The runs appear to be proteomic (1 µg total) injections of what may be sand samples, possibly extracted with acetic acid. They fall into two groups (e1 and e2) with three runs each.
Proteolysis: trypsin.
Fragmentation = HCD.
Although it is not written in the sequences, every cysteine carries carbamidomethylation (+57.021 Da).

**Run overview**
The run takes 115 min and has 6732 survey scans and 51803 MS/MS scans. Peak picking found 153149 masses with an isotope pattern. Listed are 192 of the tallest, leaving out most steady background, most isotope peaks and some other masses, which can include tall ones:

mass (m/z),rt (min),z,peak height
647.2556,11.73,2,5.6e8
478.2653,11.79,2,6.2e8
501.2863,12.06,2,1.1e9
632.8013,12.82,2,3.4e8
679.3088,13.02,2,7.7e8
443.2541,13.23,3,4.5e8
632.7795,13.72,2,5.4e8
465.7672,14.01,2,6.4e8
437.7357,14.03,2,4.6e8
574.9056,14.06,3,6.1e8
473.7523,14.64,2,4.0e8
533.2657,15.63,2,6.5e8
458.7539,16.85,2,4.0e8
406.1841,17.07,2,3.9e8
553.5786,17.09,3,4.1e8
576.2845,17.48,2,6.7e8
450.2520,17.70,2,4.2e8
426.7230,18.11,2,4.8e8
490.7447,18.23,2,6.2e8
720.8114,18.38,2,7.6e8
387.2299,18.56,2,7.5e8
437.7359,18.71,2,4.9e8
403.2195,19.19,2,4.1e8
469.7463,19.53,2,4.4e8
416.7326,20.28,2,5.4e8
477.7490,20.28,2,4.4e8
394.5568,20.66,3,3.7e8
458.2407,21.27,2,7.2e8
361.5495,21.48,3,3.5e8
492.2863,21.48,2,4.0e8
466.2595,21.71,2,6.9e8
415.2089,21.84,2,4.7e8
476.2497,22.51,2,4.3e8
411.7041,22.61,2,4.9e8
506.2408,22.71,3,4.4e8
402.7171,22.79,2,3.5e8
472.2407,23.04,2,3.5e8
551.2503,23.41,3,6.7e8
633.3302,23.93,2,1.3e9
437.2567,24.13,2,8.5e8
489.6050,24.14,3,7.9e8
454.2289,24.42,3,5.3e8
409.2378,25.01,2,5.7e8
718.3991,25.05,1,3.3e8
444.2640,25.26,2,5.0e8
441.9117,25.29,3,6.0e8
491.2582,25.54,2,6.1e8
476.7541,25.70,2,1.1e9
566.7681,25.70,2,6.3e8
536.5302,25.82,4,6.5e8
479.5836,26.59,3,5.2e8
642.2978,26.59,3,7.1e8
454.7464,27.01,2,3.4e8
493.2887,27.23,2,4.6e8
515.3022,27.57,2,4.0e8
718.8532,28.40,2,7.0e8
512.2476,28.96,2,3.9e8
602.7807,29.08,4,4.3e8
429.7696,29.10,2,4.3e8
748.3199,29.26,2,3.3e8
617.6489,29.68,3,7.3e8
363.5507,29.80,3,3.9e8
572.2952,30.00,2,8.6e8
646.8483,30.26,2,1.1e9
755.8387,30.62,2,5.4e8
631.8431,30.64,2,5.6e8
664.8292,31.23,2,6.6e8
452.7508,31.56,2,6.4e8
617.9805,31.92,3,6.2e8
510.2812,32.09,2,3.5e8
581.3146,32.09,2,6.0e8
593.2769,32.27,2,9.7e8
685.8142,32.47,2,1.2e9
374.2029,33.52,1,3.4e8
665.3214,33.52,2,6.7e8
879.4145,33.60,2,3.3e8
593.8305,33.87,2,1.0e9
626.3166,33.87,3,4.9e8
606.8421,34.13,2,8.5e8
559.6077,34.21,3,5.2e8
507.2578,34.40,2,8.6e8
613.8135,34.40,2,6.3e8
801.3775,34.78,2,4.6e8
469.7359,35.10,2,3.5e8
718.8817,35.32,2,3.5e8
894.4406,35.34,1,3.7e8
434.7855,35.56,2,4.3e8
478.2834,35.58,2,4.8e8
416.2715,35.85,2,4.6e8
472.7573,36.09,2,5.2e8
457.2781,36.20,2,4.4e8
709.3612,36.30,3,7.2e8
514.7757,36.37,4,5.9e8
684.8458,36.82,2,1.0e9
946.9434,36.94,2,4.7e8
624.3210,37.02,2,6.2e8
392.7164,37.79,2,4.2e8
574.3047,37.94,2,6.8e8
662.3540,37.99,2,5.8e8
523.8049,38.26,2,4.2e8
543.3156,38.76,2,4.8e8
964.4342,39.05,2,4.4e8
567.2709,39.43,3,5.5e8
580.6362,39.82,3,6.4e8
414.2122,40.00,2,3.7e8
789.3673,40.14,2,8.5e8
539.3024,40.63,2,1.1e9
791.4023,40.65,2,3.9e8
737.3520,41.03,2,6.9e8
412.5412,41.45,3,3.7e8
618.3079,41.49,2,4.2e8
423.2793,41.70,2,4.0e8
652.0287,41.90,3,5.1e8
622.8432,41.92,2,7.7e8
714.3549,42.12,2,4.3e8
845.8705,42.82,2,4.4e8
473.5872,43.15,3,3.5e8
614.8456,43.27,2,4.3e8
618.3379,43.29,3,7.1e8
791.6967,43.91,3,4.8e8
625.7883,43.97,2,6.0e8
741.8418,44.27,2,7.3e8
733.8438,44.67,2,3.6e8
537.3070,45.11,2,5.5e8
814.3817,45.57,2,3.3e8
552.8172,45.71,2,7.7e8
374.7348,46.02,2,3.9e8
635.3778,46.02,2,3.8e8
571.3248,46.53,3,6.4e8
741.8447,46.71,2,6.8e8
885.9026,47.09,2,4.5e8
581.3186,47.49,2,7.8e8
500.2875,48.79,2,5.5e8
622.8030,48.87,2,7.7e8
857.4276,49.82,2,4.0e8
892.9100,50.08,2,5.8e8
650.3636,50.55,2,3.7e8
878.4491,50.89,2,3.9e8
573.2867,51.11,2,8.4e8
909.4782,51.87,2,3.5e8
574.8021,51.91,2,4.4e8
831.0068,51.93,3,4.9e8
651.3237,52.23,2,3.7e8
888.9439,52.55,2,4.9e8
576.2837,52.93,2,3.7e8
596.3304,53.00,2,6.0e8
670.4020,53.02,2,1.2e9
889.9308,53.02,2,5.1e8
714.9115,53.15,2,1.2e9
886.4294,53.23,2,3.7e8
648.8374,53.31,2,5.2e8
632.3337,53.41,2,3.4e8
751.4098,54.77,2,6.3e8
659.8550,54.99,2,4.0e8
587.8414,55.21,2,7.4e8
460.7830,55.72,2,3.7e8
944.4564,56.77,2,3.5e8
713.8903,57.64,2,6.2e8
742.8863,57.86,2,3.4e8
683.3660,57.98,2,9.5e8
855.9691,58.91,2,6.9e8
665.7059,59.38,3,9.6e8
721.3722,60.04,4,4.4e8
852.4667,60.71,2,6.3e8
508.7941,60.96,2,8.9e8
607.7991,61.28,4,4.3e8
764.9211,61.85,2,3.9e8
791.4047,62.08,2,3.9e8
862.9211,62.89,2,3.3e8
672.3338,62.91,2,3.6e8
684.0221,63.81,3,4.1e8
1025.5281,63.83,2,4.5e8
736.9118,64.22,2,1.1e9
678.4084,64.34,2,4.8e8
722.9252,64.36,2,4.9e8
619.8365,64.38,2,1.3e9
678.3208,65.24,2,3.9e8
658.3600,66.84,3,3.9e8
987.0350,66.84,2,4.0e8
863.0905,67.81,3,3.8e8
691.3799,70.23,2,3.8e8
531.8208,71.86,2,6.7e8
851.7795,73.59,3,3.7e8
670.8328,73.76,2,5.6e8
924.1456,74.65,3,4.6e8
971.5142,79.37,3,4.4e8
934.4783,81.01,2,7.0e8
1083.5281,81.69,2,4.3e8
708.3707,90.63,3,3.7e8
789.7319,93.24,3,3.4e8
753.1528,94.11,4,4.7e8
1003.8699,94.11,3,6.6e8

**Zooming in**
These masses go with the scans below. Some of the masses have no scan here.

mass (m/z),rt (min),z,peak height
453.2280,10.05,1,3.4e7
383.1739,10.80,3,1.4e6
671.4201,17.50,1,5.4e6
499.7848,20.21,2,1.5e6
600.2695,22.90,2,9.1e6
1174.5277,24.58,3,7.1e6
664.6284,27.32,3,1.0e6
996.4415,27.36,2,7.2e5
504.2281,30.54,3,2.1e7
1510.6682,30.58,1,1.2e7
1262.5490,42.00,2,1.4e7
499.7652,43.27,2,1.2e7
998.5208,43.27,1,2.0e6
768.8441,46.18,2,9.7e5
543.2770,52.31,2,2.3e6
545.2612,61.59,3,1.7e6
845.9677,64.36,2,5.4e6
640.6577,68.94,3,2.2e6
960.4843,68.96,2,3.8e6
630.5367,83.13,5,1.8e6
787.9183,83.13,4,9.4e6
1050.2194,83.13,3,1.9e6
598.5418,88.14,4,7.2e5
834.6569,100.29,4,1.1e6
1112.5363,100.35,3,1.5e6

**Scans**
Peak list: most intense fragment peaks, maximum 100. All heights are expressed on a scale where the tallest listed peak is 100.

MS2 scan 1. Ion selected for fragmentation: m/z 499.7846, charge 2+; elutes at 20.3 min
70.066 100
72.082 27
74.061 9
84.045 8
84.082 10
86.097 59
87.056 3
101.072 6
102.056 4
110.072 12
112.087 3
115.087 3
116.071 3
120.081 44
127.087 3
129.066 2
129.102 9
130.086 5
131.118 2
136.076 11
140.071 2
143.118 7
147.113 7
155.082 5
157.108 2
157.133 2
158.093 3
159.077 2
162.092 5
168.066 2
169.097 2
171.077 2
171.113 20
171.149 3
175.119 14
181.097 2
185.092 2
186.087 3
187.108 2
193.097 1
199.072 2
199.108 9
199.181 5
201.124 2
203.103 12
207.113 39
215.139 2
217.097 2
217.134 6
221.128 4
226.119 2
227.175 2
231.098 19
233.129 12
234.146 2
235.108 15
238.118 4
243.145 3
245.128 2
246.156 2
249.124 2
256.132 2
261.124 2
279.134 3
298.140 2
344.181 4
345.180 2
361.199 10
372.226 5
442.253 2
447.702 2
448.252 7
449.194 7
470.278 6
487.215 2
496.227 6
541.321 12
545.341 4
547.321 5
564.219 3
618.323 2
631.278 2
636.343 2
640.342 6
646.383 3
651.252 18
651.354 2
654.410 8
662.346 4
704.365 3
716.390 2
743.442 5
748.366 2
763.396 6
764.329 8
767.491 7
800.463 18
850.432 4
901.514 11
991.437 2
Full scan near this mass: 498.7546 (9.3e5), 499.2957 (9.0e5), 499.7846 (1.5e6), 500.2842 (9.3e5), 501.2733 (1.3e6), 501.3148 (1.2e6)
Fragment ions: 175.119 y1 +R | 246.156 y2 +A | 545.341 y5 +SIV | 646.383 y6 +T | 743.442 y7 +P | 372.226 y7++ | 800.463 y8 +G | 901.514 y9 +T | 199.108 b2 +PT | 256.132 b3 +G | 157.108 y1-H2O | 158.093 y1-NH3 | 442.253 y9-H2O++ | 181.097 b2-H2O | 238.118 b3-H2O | 636.343 b7-H2O | 171.113 a2 | 70.066 P immonium | 72.082 V immonium | 74.061 T immonium | 86.097 L/I immonium | 112.087 R-NH3 immonium
Proposed peptide: PTGPTSIVAR
Estimated probability: 0.90
Alternatives: none

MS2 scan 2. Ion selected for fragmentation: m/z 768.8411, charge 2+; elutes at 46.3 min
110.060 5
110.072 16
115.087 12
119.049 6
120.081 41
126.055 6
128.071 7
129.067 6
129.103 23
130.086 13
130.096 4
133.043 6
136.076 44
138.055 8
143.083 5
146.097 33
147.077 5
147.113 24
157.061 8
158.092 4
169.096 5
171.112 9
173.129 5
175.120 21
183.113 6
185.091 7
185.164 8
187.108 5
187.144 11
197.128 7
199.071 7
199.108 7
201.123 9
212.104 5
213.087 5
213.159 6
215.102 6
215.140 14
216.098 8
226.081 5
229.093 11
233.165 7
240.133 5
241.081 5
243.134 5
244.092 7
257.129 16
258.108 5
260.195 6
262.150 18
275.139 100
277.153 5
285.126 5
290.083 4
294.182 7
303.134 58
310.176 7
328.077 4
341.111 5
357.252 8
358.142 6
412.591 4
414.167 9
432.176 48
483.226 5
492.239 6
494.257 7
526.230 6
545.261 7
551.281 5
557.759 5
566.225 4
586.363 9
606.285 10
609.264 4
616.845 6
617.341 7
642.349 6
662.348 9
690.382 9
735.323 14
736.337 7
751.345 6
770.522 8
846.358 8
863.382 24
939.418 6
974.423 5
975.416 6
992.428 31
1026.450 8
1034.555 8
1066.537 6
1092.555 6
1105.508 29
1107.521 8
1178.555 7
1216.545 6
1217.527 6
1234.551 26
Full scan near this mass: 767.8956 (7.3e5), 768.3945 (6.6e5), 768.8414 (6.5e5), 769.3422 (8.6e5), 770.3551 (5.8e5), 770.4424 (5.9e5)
Fragment ions: 175.120 y1 +R | 262.150 y2 +S | 492.239 y4 +TE | 606.285 y5 +N | 735.323 y6 +E | 863.382 y7 +Q | 992.428 y8 +E | 1105.508 y9 +L | 1234.551 y10 +E | 303.134 b2 +[Delta:H(2)C(2)]-EF | 432.176 b3 +E | 545.261 b4 +L | 158.092 y1-NH3 | 846.358 y7-NH3 | 974.423 y8-H2O | 1216.545 y10-H2O | 1217.527 y10-NH3 | 609.264 y10-NH3++ | 285.126 b2-H2O | 414.167 b3-H2O | 128.071 a1 | 275.139 a2 | 215.140 int EL-CO | 216.098 int NT | 226.081 int EN-H2O | 243.134 int EL | 244.092 int EN | 258.108 int EQ | 120.081 F immonium
Proposed peptide: [Delta:H(2)C(2)]-EFELEQENTESR
Estimated probability: 0.85
Alternatives: none

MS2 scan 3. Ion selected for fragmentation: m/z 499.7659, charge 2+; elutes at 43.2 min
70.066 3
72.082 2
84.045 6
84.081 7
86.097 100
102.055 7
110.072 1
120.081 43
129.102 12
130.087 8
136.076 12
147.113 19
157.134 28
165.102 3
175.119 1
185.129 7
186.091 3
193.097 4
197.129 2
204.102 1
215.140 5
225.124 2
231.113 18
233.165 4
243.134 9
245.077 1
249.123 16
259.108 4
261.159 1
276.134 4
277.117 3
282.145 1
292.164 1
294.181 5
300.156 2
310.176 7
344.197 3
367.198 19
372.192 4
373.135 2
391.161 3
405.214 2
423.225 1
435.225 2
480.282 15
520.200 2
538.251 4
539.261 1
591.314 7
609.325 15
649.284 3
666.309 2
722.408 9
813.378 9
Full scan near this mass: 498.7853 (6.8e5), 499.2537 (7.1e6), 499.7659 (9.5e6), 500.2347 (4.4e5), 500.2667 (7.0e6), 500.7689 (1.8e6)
Fragment ions: 147.113 y1 +K | 310.176 y2 +Y | 367.198 y3 +G | 480.282 y4 +I | 609.325 y5 +E | 722.408 y6 +I | 277.117 b2 +EF | 129.102 y1-H2O | 130.087 y1-NH3 | 292.164 y2-H2O | 591.314 y5-H2O | 259.108 b2-H2O | 372.192 b3-H2O | 102.055 a1 | 249.123 a2 | 215.140 int IE-CO | 225.124 int IE-H2O | 233.165 int FI-CO | 243.134 int IE | 261.159 int FI | 282.145 int EIG-H2O | 300.156 int EIG | 84.045 E-H2O immonium | 84.081 K-NH3 immonium | 86.097 L/I immonium | 120.081 F immonium | 136.076 Y immonium
Proposed peptide: EFIEIGYK
Estimated probability: 0.99
Alternatives: none

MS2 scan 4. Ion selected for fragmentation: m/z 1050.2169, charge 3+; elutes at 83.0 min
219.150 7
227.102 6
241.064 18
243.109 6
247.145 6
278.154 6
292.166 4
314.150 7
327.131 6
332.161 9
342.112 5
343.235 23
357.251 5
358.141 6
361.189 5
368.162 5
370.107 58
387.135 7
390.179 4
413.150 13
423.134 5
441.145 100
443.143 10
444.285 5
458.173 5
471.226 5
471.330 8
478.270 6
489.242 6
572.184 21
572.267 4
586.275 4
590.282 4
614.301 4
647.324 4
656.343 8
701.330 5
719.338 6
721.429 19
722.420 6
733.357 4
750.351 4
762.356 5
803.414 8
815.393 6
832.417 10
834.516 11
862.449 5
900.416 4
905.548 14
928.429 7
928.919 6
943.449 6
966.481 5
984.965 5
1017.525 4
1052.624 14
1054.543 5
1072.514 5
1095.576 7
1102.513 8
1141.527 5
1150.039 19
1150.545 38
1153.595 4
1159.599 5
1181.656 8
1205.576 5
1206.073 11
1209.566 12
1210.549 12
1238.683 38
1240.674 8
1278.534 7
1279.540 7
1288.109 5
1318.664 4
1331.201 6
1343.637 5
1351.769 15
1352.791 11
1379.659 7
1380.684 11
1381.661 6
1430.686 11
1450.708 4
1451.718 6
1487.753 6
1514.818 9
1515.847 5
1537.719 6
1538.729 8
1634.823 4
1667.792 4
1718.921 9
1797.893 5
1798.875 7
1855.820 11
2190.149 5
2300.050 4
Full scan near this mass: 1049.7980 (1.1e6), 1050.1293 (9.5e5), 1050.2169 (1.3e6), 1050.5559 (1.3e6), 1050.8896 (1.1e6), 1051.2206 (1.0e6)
Fragment ions: 343.235 y3 +PVK | 471.330 y4 +K | 721.429 y6 +SY | 834.516 y7 +I | 905.548 y8 +A | 1052.624 y9 +F | 1181.656 y10 +E | 1238.683 y11 +G | 1351.769 y12 +L | 1514.818 y13 +Y | 1718.921 y15 +GF | 247.145 b2 +VF | 361.189 b3 +N | 489.242 b4 +Q | 719.338 b6 +TE | 832.417 b7 +I | 1487.753 b13 | 1634.823 b14 +F | 1797.893 b15 +Y | 701.330 b6-H2O | 815.393 b7-NH3 | 219.150 a2 | 358.141 int PEM | 368.162 int GFY | 390.179 int FNQ | 471.226 int PEMI
Proposed peptide: VFNQTEIKPEMIGFYLGEFAISYKPVK
Estimated probability: 0.99
Alternatives: none

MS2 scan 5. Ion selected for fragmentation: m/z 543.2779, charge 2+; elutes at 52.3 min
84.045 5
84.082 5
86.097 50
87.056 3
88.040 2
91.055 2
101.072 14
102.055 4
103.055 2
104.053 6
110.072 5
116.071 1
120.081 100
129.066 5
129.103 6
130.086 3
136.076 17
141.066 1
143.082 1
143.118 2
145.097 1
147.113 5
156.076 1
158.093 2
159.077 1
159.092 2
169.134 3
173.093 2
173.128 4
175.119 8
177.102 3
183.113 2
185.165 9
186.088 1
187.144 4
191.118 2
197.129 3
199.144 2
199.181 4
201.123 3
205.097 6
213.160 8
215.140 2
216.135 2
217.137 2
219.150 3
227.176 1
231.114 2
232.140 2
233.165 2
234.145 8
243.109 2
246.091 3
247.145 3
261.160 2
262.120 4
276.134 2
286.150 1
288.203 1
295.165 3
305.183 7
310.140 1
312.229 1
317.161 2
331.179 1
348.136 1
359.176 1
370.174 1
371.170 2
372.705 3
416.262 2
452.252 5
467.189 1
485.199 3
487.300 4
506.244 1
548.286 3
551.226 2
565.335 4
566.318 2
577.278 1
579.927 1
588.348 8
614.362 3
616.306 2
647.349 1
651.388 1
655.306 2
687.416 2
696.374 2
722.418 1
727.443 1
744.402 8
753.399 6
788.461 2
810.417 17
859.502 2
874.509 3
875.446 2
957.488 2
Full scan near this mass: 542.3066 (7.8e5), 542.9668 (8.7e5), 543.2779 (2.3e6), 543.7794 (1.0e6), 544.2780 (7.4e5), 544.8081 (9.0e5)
Fragment ions: 147.113 y1 +K | 234.145 y2 +S | 305.183 y3 +A | 452.252 y4 +F | 565.335 y5 +L | 696.374 y6 +M | 753.399 y7 +G | 810.417 y8 +G | 957.488 y9 +F | 129.066 b2 +GA | 276.134 b3 +F | 129.103 y1-H2O | 130.086 y1-NH3 | 216.135 y2-H2O | 101.072 a2 | 141.066 int AS-H2O | 159.077 int AS | 177.102 int FG-CO | 205.097 int FG | 233.165 int LF-CO | 246.091 int GGM | 261.160 int LF | 262.120 int FGG | 359.176 int GGML | 84.082 K-NH3 immonium | 86.097 L/I immonium | 104.053 M immonium | 120.081 F immonium
Proposed peptide: GAFGGMLFASK
Estimated probability: 0.99
Alternatives: none

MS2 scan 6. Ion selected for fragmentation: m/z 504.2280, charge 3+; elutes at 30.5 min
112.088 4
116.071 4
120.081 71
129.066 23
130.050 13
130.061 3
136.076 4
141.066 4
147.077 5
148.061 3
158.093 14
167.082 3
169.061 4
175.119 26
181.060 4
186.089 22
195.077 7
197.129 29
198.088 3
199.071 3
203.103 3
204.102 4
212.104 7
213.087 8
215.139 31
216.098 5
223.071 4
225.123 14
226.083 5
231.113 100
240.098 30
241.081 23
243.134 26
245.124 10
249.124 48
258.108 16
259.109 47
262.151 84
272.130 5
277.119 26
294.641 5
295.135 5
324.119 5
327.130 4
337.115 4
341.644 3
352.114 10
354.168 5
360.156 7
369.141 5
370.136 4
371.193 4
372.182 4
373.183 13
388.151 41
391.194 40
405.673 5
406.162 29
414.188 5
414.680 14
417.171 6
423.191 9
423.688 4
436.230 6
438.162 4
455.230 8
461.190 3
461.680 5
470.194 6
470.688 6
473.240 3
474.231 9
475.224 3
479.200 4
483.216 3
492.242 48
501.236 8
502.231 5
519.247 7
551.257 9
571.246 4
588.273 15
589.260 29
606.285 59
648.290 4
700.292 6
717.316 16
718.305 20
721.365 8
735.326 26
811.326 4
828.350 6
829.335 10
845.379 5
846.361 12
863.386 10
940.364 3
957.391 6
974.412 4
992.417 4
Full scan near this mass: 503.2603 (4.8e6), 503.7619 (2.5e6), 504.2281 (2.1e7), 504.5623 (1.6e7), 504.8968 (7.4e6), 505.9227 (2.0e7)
Against scan 2, this peptide measures about 26.01 Da lighter. Shared peaks include scan 2's y1, y2, y4, y5, y6 and y7. Shifted by that mass: that scan's b3 to 406.162, b4 to 519.247.
Fragment ions: 175.119 y1 +R | 262.151 y2 +S | 391.194 y3 +E | 492.242 y4 +T | 606.285 y5 +N | 735.326 y6 +E | 863.386 y7 +Q | 277.119 b2 +EF | 406.162 b3 +E | 519.247 b4 +L | 648.290 b5 +E | 158.093 y1-NH3 | 245.124 y2-NH3 | 373.183 y3-H2O | 474.231 y4-H2O | 588.273 y5-H2O | 589.260 y5-NH3 | 294.641 y5-H2O++ | 295.135 y5-NH3++ | 717.316 y6-H2O | 718.305 y6-NH3 | 845.379 y7-H2O | 846.361 y7-NH3 | 423.191 y7-H2O++ | 423.688 y7-NH3++ | 974.412 y8-H2O | 259.109 b2-H2O | 388.151 b3-H2O | 501.236 b4-H2O | 249.124 a2 | 198.088 int NT-H2O | 215.139 int EL-CO | 216.098 int NT | 225.123 int EL-H2O | 240.098 int EQ-H2O | 243.134 int EL | 258.108 int EQ | 371.193 int LEQ | 112.088 R-NH3 immonium | 120.081 F immonium
Proposed peptide: EFELEQENTESR
Estimated probability: 0.99
Alternatives: none

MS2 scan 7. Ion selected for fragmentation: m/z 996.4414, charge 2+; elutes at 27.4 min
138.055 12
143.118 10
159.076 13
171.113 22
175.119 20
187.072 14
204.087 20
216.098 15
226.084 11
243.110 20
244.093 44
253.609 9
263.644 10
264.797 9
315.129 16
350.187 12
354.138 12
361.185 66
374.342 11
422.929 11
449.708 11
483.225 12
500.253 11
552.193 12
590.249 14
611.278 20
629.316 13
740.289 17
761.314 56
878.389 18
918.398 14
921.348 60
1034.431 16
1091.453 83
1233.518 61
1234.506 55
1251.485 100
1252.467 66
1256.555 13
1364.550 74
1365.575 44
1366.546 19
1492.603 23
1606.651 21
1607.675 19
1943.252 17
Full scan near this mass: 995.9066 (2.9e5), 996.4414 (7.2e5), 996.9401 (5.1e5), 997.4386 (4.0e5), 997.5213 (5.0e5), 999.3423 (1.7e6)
Fragment ions: 175.119 y1 +R | 361.185 y3 +GE | 590.249 y5 +ND | 761.314 y7 +GN | 921.348 y8 +C | 1034.431 y9 +L | 1091.453 y10 +G | 1251.485 y11 +C | 1364.550 y12 +L | 1492.603 y13 +Q | 1606.651 y14 +N | 171.113 b2 +VA | 500.253 b5 +SQN | 483.225 b5-NH3 | 611.278 b6-NH3 | 143.118 a2 | 159.076 int AS | 187.072 int GE | 216.098 int SQ | 243.110 int QN
Proposed peptide: VASQNQLCGLCGNNDGER
Estimated probability: 0.99
Alternatives: none

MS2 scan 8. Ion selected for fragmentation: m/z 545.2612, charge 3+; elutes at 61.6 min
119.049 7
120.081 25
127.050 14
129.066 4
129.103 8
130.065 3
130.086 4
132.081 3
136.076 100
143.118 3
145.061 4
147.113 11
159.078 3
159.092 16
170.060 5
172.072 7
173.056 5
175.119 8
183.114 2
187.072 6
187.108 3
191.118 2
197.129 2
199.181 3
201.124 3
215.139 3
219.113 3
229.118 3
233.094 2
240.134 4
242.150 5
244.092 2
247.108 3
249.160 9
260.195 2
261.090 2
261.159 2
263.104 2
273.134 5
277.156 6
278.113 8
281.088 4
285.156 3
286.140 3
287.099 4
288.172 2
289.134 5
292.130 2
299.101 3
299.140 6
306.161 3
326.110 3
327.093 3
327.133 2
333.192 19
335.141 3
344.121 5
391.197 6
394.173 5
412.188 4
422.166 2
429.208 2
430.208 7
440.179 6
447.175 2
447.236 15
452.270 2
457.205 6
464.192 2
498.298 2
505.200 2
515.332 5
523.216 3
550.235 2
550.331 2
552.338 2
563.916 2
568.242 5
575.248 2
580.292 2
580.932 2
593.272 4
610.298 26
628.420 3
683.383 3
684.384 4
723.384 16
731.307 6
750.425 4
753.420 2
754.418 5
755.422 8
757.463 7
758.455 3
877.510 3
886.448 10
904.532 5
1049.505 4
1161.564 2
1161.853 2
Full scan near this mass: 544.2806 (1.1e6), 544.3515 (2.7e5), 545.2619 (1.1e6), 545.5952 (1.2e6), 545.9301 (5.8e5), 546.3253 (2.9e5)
Fragment ions: 147.113 y1 +K | 333.192 y2 +W | 447.236 y3 +N | 610.298 y4 +Y | 723.384 y5 +L | 886.448 y6 +Y | 1049.505 y7 +Y | 173.056 b2 +GD | 344.121 b4 +GN | 457.205 b5 +L | 129.103 y1-H2O | 130.086 y1-NH3 | 430.208 y3-NH3 | 593.272 y4-NH3 | 326.110 b4-H2O | 327.093 b4-NH3 | 440.179 b5-NH3 | 568.242 b6-NH3 | 731.307 b7-NH3 | 145.061 a2 | 429.208 a5 | 172.072 int GN | 242.150 int LQ | 249.160 int YL-CO | 277.156 int YL | 278.113 int YN | 285.156 int GNL | 287.099 int DGN | 292.130 int QY | 299.140 int YY-CO | 327.133 int YY | 391.197 int LYN | 464.192 int YNW | 136.076 Y immonium | 159.092 W immonium
Proposed peptide: GDGNLQYYLYNWK
Estimated probability: 0.99
Alternatives: none
Probably mixed in: WFEILVQR (2+), giving 175.119 y1 | 515.332 y4 | 628.420 y5 | 757.463 y6 | 904.532 y7

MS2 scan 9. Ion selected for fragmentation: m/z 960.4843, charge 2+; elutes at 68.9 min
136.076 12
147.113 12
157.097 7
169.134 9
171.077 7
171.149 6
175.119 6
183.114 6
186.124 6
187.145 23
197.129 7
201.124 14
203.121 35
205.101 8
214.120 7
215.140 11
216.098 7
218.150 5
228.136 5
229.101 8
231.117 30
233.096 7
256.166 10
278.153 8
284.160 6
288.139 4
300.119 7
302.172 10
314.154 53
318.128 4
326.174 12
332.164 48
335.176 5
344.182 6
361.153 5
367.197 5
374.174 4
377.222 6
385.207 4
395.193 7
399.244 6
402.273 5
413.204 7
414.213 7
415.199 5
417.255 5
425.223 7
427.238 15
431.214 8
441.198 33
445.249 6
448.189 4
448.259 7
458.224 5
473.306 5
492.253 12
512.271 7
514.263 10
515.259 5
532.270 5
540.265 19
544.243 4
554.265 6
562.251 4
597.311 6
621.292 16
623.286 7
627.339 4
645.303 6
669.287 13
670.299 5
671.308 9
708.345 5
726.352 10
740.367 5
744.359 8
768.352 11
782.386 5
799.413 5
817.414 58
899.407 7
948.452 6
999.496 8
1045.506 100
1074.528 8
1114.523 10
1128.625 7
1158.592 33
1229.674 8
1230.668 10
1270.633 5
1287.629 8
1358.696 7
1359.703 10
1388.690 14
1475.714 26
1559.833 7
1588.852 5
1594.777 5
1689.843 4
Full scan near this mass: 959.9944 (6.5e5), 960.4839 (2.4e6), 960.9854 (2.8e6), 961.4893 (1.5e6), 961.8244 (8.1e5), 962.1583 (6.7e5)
Fragment ions: 147.113 y1 +K | 278.153 y2 +M | 377.222 y3 +V | 492.253 y4 +D | 621.292 y5 +E | 817.414 y7 +PV | 948.452 y8 +M | 1045.506 y9 +P | 1158.592 y10 +L | 1287.629 y11 +E | 1388.690 y12 +T | 1475.714 y13 +S | 1689.843 y15 +TI | 231.117 b2 +MV | 332.164 b3 +T | 445.249 b4 +I | 314.154 b3-H2O | 427.238 b4-H2O | 744.359 b7-H2O | 203.121 a2 | 417.255 a4 | 169.134 int PV-CO | 183.114 int VT-H2O | 187.145 int TI-CO | 197.129 int PV | 201.124 int VT | 215.140 int TI | 229.101 int PM | 284.160 int TIS-H2O | 300.119 int STE-H2O | 302.172 int TIS | 318.128 int STE | 326.174 int PVE | 344.182 int TEL | 425.223 int PMPV | 431.214 int ISTE | 441.198 int PVED | 540.265 int PVEDV | 554.265 int PMPVE | 669.287 int PMPVED | 671.308 int PVEDVM
Proposed peptide: MVTISTELPMPVEDVMK
Estimated probability: 0.99
Alternatives: none

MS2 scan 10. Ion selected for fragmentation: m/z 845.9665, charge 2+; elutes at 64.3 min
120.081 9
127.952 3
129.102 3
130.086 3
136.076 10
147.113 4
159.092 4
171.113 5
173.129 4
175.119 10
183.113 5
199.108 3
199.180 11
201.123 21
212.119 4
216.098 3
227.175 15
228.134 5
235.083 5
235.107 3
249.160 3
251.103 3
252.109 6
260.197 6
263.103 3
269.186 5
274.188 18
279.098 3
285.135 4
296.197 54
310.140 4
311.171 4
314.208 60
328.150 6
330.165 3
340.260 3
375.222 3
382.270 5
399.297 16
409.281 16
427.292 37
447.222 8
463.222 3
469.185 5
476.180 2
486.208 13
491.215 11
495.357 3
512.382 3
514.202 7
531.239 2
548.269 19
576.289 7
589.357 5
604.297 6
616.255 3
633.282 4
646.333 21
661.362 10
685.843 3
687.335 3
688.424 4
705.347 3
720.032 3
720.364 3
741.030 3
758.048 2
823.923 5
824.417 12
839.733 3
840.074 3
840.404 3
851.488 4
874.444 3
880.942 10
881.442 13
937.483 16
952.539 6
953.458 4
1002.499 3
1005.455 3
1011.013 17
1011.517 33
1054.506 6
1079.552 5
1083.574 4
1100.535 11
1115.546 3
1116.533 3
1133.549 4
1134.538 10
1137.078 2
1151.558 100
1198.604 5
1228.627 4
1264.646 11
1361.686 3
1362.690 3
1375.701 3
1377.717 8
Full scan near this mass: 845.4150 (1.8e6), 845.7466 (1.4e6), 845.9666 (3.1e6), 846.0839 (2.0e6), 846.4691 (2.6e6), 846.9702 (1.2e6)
Fragment ions: 147.113 y1 +K | 447.222 y4 +NGE | 548.269 y5 +T | 824.417 y7 +YI | 953.458 y8 +E | 1054.506 y9 +T | 1151.558 y10 +P | 576.289 y10++ | 1264.646 y11 +I | 1377.717 y12 +L | 201.123 b2 +IS | 314.208 b3 +I | 427.292 b4 +L | 129.102 y1-H2O | 130.086 y1-NH3 | 531.239 y5-NH3 | 1133.549 y10-H2O | 1134.538 y10-NH3 | 183.113 b2-H2O | 296.197 b3-H2O | 409.281 b4-H2O | 173.129 a2 | 399.297 a4 | 171.113 int PT-CO | 199.108 int PT | 199.180 int IL-CO | 216.098 int TN | 227.175 int IL | 310.140 int PTE-H2O | 328.150 int PTE | 340.260 int ILI | 491.215 int PTEY | 604.297 int PTEYI | 705.347 int PTEYIT | 136.076 Y immonium
Proposed peptide: ISILIPTEYITNGEK
Estimated probability: 0.99
Alternatives: none

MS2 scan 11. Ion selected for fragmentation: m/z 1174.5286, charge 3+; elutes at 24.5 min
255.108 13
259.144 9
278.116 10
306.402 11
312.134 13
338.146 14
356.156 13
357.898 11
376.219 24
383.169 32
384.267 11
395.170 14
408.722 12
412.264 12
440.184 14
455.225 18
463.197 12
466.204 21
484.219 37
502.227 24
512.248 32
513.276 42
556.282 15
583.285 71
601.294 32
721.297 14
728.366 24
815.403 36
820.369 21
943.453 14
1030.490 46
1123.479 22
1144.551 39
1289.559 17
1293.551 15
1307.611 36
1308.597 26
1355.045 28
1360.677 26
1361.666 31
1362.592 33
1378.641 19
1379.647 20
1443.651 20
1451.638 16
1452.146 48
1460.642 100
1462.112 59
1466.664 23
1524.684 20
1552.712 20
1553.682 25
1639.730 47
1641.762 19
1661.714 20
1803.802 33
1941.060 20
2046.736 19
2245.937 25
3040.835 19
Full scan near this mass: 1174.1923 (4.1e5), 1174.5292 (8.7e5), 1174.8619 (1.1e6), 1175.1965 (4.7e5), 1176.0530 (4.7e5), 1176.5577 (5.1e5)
Fragment ions: 376.219 y3 +QTK | 513.276 y4 +H | 728.366 y6 +SQ | 815.403 y7 +S | 943.453 y8 +Q | 1030.490 y9 +S | 1144.551 y10 +N | 1307.611 y11 +Y | 1378.641 y12 +A | 1552.712 y14 +SS | 1639.730 y15 +S | 820.369 y15++ | 2245.937 y20 | 1123.479 y20++ | 1362.592 y24++ | 1460.642 y26++ +PV | 1524.684 y28++ +GA | 601.294 b8 | 1451.638 y26-H2O++ | 1452.146 y26-NH3++ | 455.225 b6-H2O | 512.248 b7-H2O | 583.285 b8-H2O | 278.116 int NY | 1379.647 y12 isotope
Proposed peptide: VTGGGTGAPVSNNYSNQNYSSSAYNSQSSQHQTK via the M+1 peak
Estimated probability: 0.90
Alternatives: none

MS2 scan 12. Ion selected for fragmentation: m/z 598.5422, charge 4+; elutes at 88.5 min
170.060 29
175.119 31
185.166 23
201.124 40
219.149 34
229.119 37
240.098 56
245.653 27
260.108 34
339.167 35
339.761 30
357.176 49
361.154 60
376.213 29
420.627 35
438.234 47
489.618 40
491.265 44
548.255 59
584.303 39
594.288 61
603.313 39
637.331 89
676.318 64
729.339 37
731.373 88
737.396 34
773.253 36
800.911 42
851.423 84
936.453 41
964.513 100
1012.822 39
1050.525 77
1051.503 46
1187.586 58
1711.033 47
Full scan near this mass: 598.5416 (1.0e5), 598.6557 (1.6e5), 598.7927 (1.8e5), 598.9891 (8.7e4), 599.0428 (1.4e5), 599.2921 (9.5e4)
Fragment ions: 175.119 y1 +R | 548.255 y4 +QMN | 676.318 y5 +Q | 1050.525 y8 +NFI | 1187.586 y9 +H | 594.288 y9++ | 260.108 b2 +VC | 361.154 b3 +T
Proposed peptide: VCTMTQALADIHNFIQQMNR
Estimated probability: 0.90
Alternatives: none
Probably mixed in: EQVVQFVLDVFNTQK (3+), giving 357.176 b3 | 584.303 b5 | 637.331 y5 | 731.373 b6 | 851.423 y7 | 964.513 y8

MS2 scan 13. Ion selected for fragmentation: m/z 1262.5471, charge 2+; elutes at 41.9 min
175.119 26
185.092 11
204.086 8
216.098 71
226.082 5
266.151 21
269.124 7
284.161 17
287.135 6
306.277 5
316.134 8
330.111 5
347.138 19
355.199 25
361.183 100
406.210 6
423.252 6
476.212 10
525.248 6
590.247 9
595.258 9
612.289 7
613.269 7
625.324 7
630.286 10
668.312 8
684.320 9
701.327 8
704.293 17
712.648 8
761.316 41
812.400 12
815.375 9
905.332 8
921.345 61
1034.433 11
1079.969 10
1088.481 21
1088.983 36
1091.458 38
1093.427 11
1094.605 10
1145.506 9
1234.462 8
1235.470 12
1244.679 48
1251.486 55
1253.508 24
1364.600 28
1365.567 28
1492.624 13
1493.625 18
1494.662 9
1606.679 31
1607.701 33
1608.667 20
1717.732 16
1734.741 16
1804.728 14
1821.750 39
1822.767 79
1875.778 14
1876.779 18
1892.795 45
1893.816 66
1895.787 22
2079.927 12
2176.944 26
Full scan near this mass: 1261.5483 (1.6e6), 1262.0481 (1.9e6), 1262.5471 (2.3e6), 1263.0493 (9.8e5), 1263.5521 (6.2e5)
Fragment ions: no ion series assigned
Proposed peptide: not identified
Several fragments fit a peptide of similar m/z: TNMPSVASQNQLCGLCGNNDGER (2+), giving 175.119 y1 | 216.098 b2 | 347.138 b3 | 361.183 y3 | 476.212 y4 | 701.327 b7 | 704.293 y6 | 761.316 y7 | 921.345 y8 | 1034.433 y9 | 1091.458 y10 | 1251.486 y11 | 1492.624 y13 | 1606.679 y14 | 1821.750 y16 | 1892.795 y17

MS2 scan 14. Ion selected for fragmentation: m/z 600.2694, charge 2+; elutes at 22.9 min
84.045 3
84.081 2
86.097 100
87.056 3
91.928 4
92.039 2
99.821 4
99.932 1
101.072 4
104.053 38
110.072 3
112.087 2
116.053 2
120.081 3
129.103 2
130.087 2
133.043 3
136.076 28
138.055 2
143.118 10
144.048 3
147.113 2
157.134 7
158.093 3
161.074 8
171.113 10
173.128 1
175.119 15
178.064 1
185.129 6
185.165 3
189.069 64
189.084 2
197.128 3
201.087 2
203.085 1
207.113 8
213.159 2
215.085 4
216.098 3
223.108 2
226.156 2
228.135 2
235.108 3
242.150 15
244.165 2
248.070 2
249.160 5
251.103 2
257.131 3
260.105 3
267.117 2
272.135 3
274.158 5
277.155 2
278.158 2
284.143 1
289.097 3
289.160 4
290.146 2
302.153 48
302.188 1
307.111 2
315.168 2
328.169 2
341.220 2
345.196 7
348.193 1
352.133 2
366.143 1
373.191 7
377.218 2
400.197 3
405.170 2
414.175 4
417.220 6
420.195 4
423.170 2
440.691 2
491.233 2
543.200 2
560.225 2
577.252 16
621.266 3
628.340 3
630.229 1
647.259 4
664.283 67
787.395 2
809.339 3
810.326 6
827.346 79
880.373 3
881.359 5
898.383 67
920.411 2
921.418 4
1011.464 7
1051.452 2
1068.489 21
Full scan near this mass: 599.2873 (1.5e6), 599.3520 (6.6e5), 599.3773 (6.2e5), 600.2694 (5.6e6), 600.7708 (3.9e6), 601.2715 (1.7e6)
Fragment ions: 175.119 y1 +R | 289.160 y2 +N | 417.220 y3 +Q | 577.252 y4 +C | 664.283 y5 +S | 827.346 y6 +Y | 414.175 y6++ | 898.383 y7 +A | 1011.464 y8 +L | 1068.489 y9 +G | 189.069 b2 +MG | 302.153 b3 +L | 373.191 b4 +A | 158.093 y1-NH3 | 272.135 y2-NH3 | 400.197 y3-NH3 | 560.225 y4-NH3 | 647.259 y5-NH3 | 809.339 y6-H2O | 810.326 y6-NH3 | 405.170 y6-H2O++ | 880.373 y7-H2O | 881.359 y7-NH3 | 440.691 y7-H2O++ | 284.143 b3-H2O | 161.074 a2 | 274.158 a3 | 345.196 a4 | 143.118 int GL-CO | 157.134 int LA-CO | 171.113 int GL | 185.129 int LA | 207.113 int AY-CO | 223.108 int YS-CO | 235.108 int AY | 242.150 int GLA | 248.070 int SC | 251.103 int YS | 289.097 int CQ | 348.193 int LAY | 84.045 Q-NH3 immonium | 86.097 L/I immonium | 87.056 N immonium | 101.072 Q immonium | 104.053 M immonium | 112.087 R-NH3 immonium | 133.043 C(cam) immonium | 136.076 Y immonium
Proposed peptide: MGLAYSCQNR
Estimated probability: 0.99
Alternatives: none

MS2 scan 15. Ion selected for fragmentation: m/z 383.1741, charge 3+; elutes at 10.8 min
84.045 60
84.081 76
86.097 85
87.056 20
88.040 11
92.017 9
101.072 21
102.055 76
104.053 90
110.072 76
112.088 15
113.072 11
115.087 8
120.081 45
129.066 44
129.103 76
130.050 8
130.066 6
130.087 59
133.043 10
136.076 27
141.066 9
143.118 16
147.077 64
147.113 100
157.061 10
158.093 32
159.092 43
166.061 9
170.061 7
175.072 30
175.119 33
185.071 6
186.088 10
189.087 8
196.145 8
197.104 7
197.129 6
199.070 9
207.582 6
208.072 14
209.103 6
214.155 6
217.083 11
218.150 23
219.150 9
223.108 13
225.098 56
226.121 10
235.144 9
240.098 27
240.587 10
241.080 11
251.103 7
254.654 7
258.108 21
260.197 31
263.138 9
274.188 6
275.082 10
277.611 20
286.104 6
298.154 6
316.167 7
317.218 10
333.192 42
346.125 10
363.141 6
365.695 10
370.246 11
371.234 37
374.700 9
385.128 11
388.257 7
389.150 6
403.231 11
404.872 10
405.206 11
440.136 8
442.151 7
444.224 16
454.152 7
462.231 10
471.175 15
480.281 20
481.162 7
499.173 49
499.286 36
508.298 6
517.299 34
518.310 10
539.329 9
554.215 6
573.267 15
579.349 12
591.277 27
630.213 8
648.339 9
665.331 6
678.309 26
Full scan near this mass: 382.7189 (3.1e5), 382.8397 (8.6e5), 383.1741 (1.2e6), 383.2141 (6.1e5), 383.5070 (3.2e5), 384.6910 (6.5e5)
Fragment ions: 147.113 y1 +K | 260.197 y2 +L | 388.257 y3 +Q | 517.299 y4 +E | 648.339 y5 +M | 225.098 b2 +SH | 385.128 b3 +C | 442.151 b4 +G | 499.173 b5 +G | 630.213 b6 +M | 129.103 y1-H2O | 130.087 y1-NH3 | 370.246 y3-H2O | 499.286 y4-H2O | 481.162 b5-H2O | 197.104 a2 | 471.175 a5 | 275.082 int CGG | 389.150 int MEQ | 84.045 E-H2O immonium | 84.081 K-NH3 immonium | 86.097 L/I immonium | 101.072 Q immonium | 102.055 E immonium | 104.053 M immonium | 110.072 H immonium | 133.043 C(cam) immonium
Proposed peptide: SHCGGMEQLK via the M+1 peak
Estimated probability: 0.99
Alternatives: none

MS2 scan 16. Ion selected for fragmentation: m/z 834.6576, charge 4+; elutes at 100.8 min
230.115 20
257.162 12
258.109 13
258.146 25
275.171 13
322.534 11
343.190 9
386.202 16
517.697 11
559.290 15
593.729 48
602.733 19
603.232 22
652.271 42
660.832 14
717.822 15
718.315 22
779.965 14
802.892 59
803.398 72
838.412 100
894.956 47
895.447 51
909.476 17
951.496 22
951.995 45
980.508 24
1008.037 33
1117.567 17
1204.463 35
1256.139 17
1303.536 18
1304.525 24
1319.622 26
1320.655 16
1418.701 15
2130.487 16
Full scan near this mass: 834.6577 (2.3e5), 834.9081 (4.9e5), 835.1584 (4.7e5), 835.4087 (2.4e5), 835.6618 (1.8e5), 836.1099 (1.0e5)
Fragment ions: 275.171 y2 +QK | 909.476 y7 | 980.508 y8 +A | 1117.567 y9 +H | 559.290 y9++ | 1418.701 y12 +VMA | 802.892 y14++ +GE | 838.412 y15++ +A | 894.956 y16++ +L | 951.496 y17++ +I | 1008.037 y18++ +I | 230.115 b2 +TQ | 603.232 b5 +DEE | 257.162 y2-H2O | 258.146 y2-NH3 | 386.202 y3-H2O | 1204.463 b12-H2O | 1303.536 b13-H2O | 1304.525 b13-NH3 | 258.109 int EQ | 803.398 y14++ isotope | 951.995 y17++ isotope
Proposed peptide: TQDEETGDGTTSVIILAGEVMAHAQTYLEQK
Estimated probability: 0.90
Alternatives: none

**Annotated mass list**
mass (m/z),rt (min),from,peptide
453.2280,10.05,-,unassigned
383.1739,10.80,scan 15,SHCGGMEQLK via the M+1 peak
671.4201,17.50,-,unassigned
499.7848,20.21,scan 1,PTGPTSIVAR
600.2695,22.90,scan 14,MGLAYSCQNR
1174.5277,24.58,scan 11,VTGGGTGAPVSNNYSNQNYSSSAYNSQSSQHQTK via the M+1 peak
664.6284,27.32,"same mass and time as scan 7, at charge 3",VASQNQLCGLCGNNDGER
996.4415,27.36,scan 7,VASQNQLCGLCGNNDGER
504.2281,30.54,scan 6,EFELEQENTESR
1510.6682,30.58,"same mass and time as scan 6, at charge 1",EFELEQENTESR
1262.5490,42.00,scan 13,unassigned
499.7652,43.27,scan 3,EFIEIGYK
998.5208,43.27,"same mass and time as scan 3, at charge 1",EFIEIGYK
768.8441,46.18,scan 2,[Delta:H(2)C(2)]-EFELEQENTESR
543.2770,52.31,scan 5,GAFGGMLFASK
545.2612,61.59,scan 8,GDGNLQYYLYNWK
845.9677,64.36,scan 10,ISILIPTEYITNGEK
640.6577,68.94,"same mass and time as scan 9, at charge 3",MVTISTELPMPVEDVMK
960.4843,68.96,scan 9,MVTISTELPMPVEDVMK
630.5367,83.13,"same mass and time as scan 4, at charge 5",VFNQTEIKPEMIGFYLGEFAISYKPVK
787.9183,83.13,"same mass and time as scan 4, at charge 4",VFNQTEIKPEMIGFYLGEFAISYKPVK
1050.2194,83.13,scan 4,VFNQTEIKPEMIGFYLGEFAISYKPVK
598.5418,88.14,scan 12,VCTMTQALADIHNFIQQMNR
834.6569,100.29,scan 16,TQDEETGDGTTSVIILAGEVMAHAQTYLEQK
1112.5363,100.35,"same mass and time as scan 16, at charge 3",TQDEETGDGTTSVIILAGEVMAHAQTYLEQK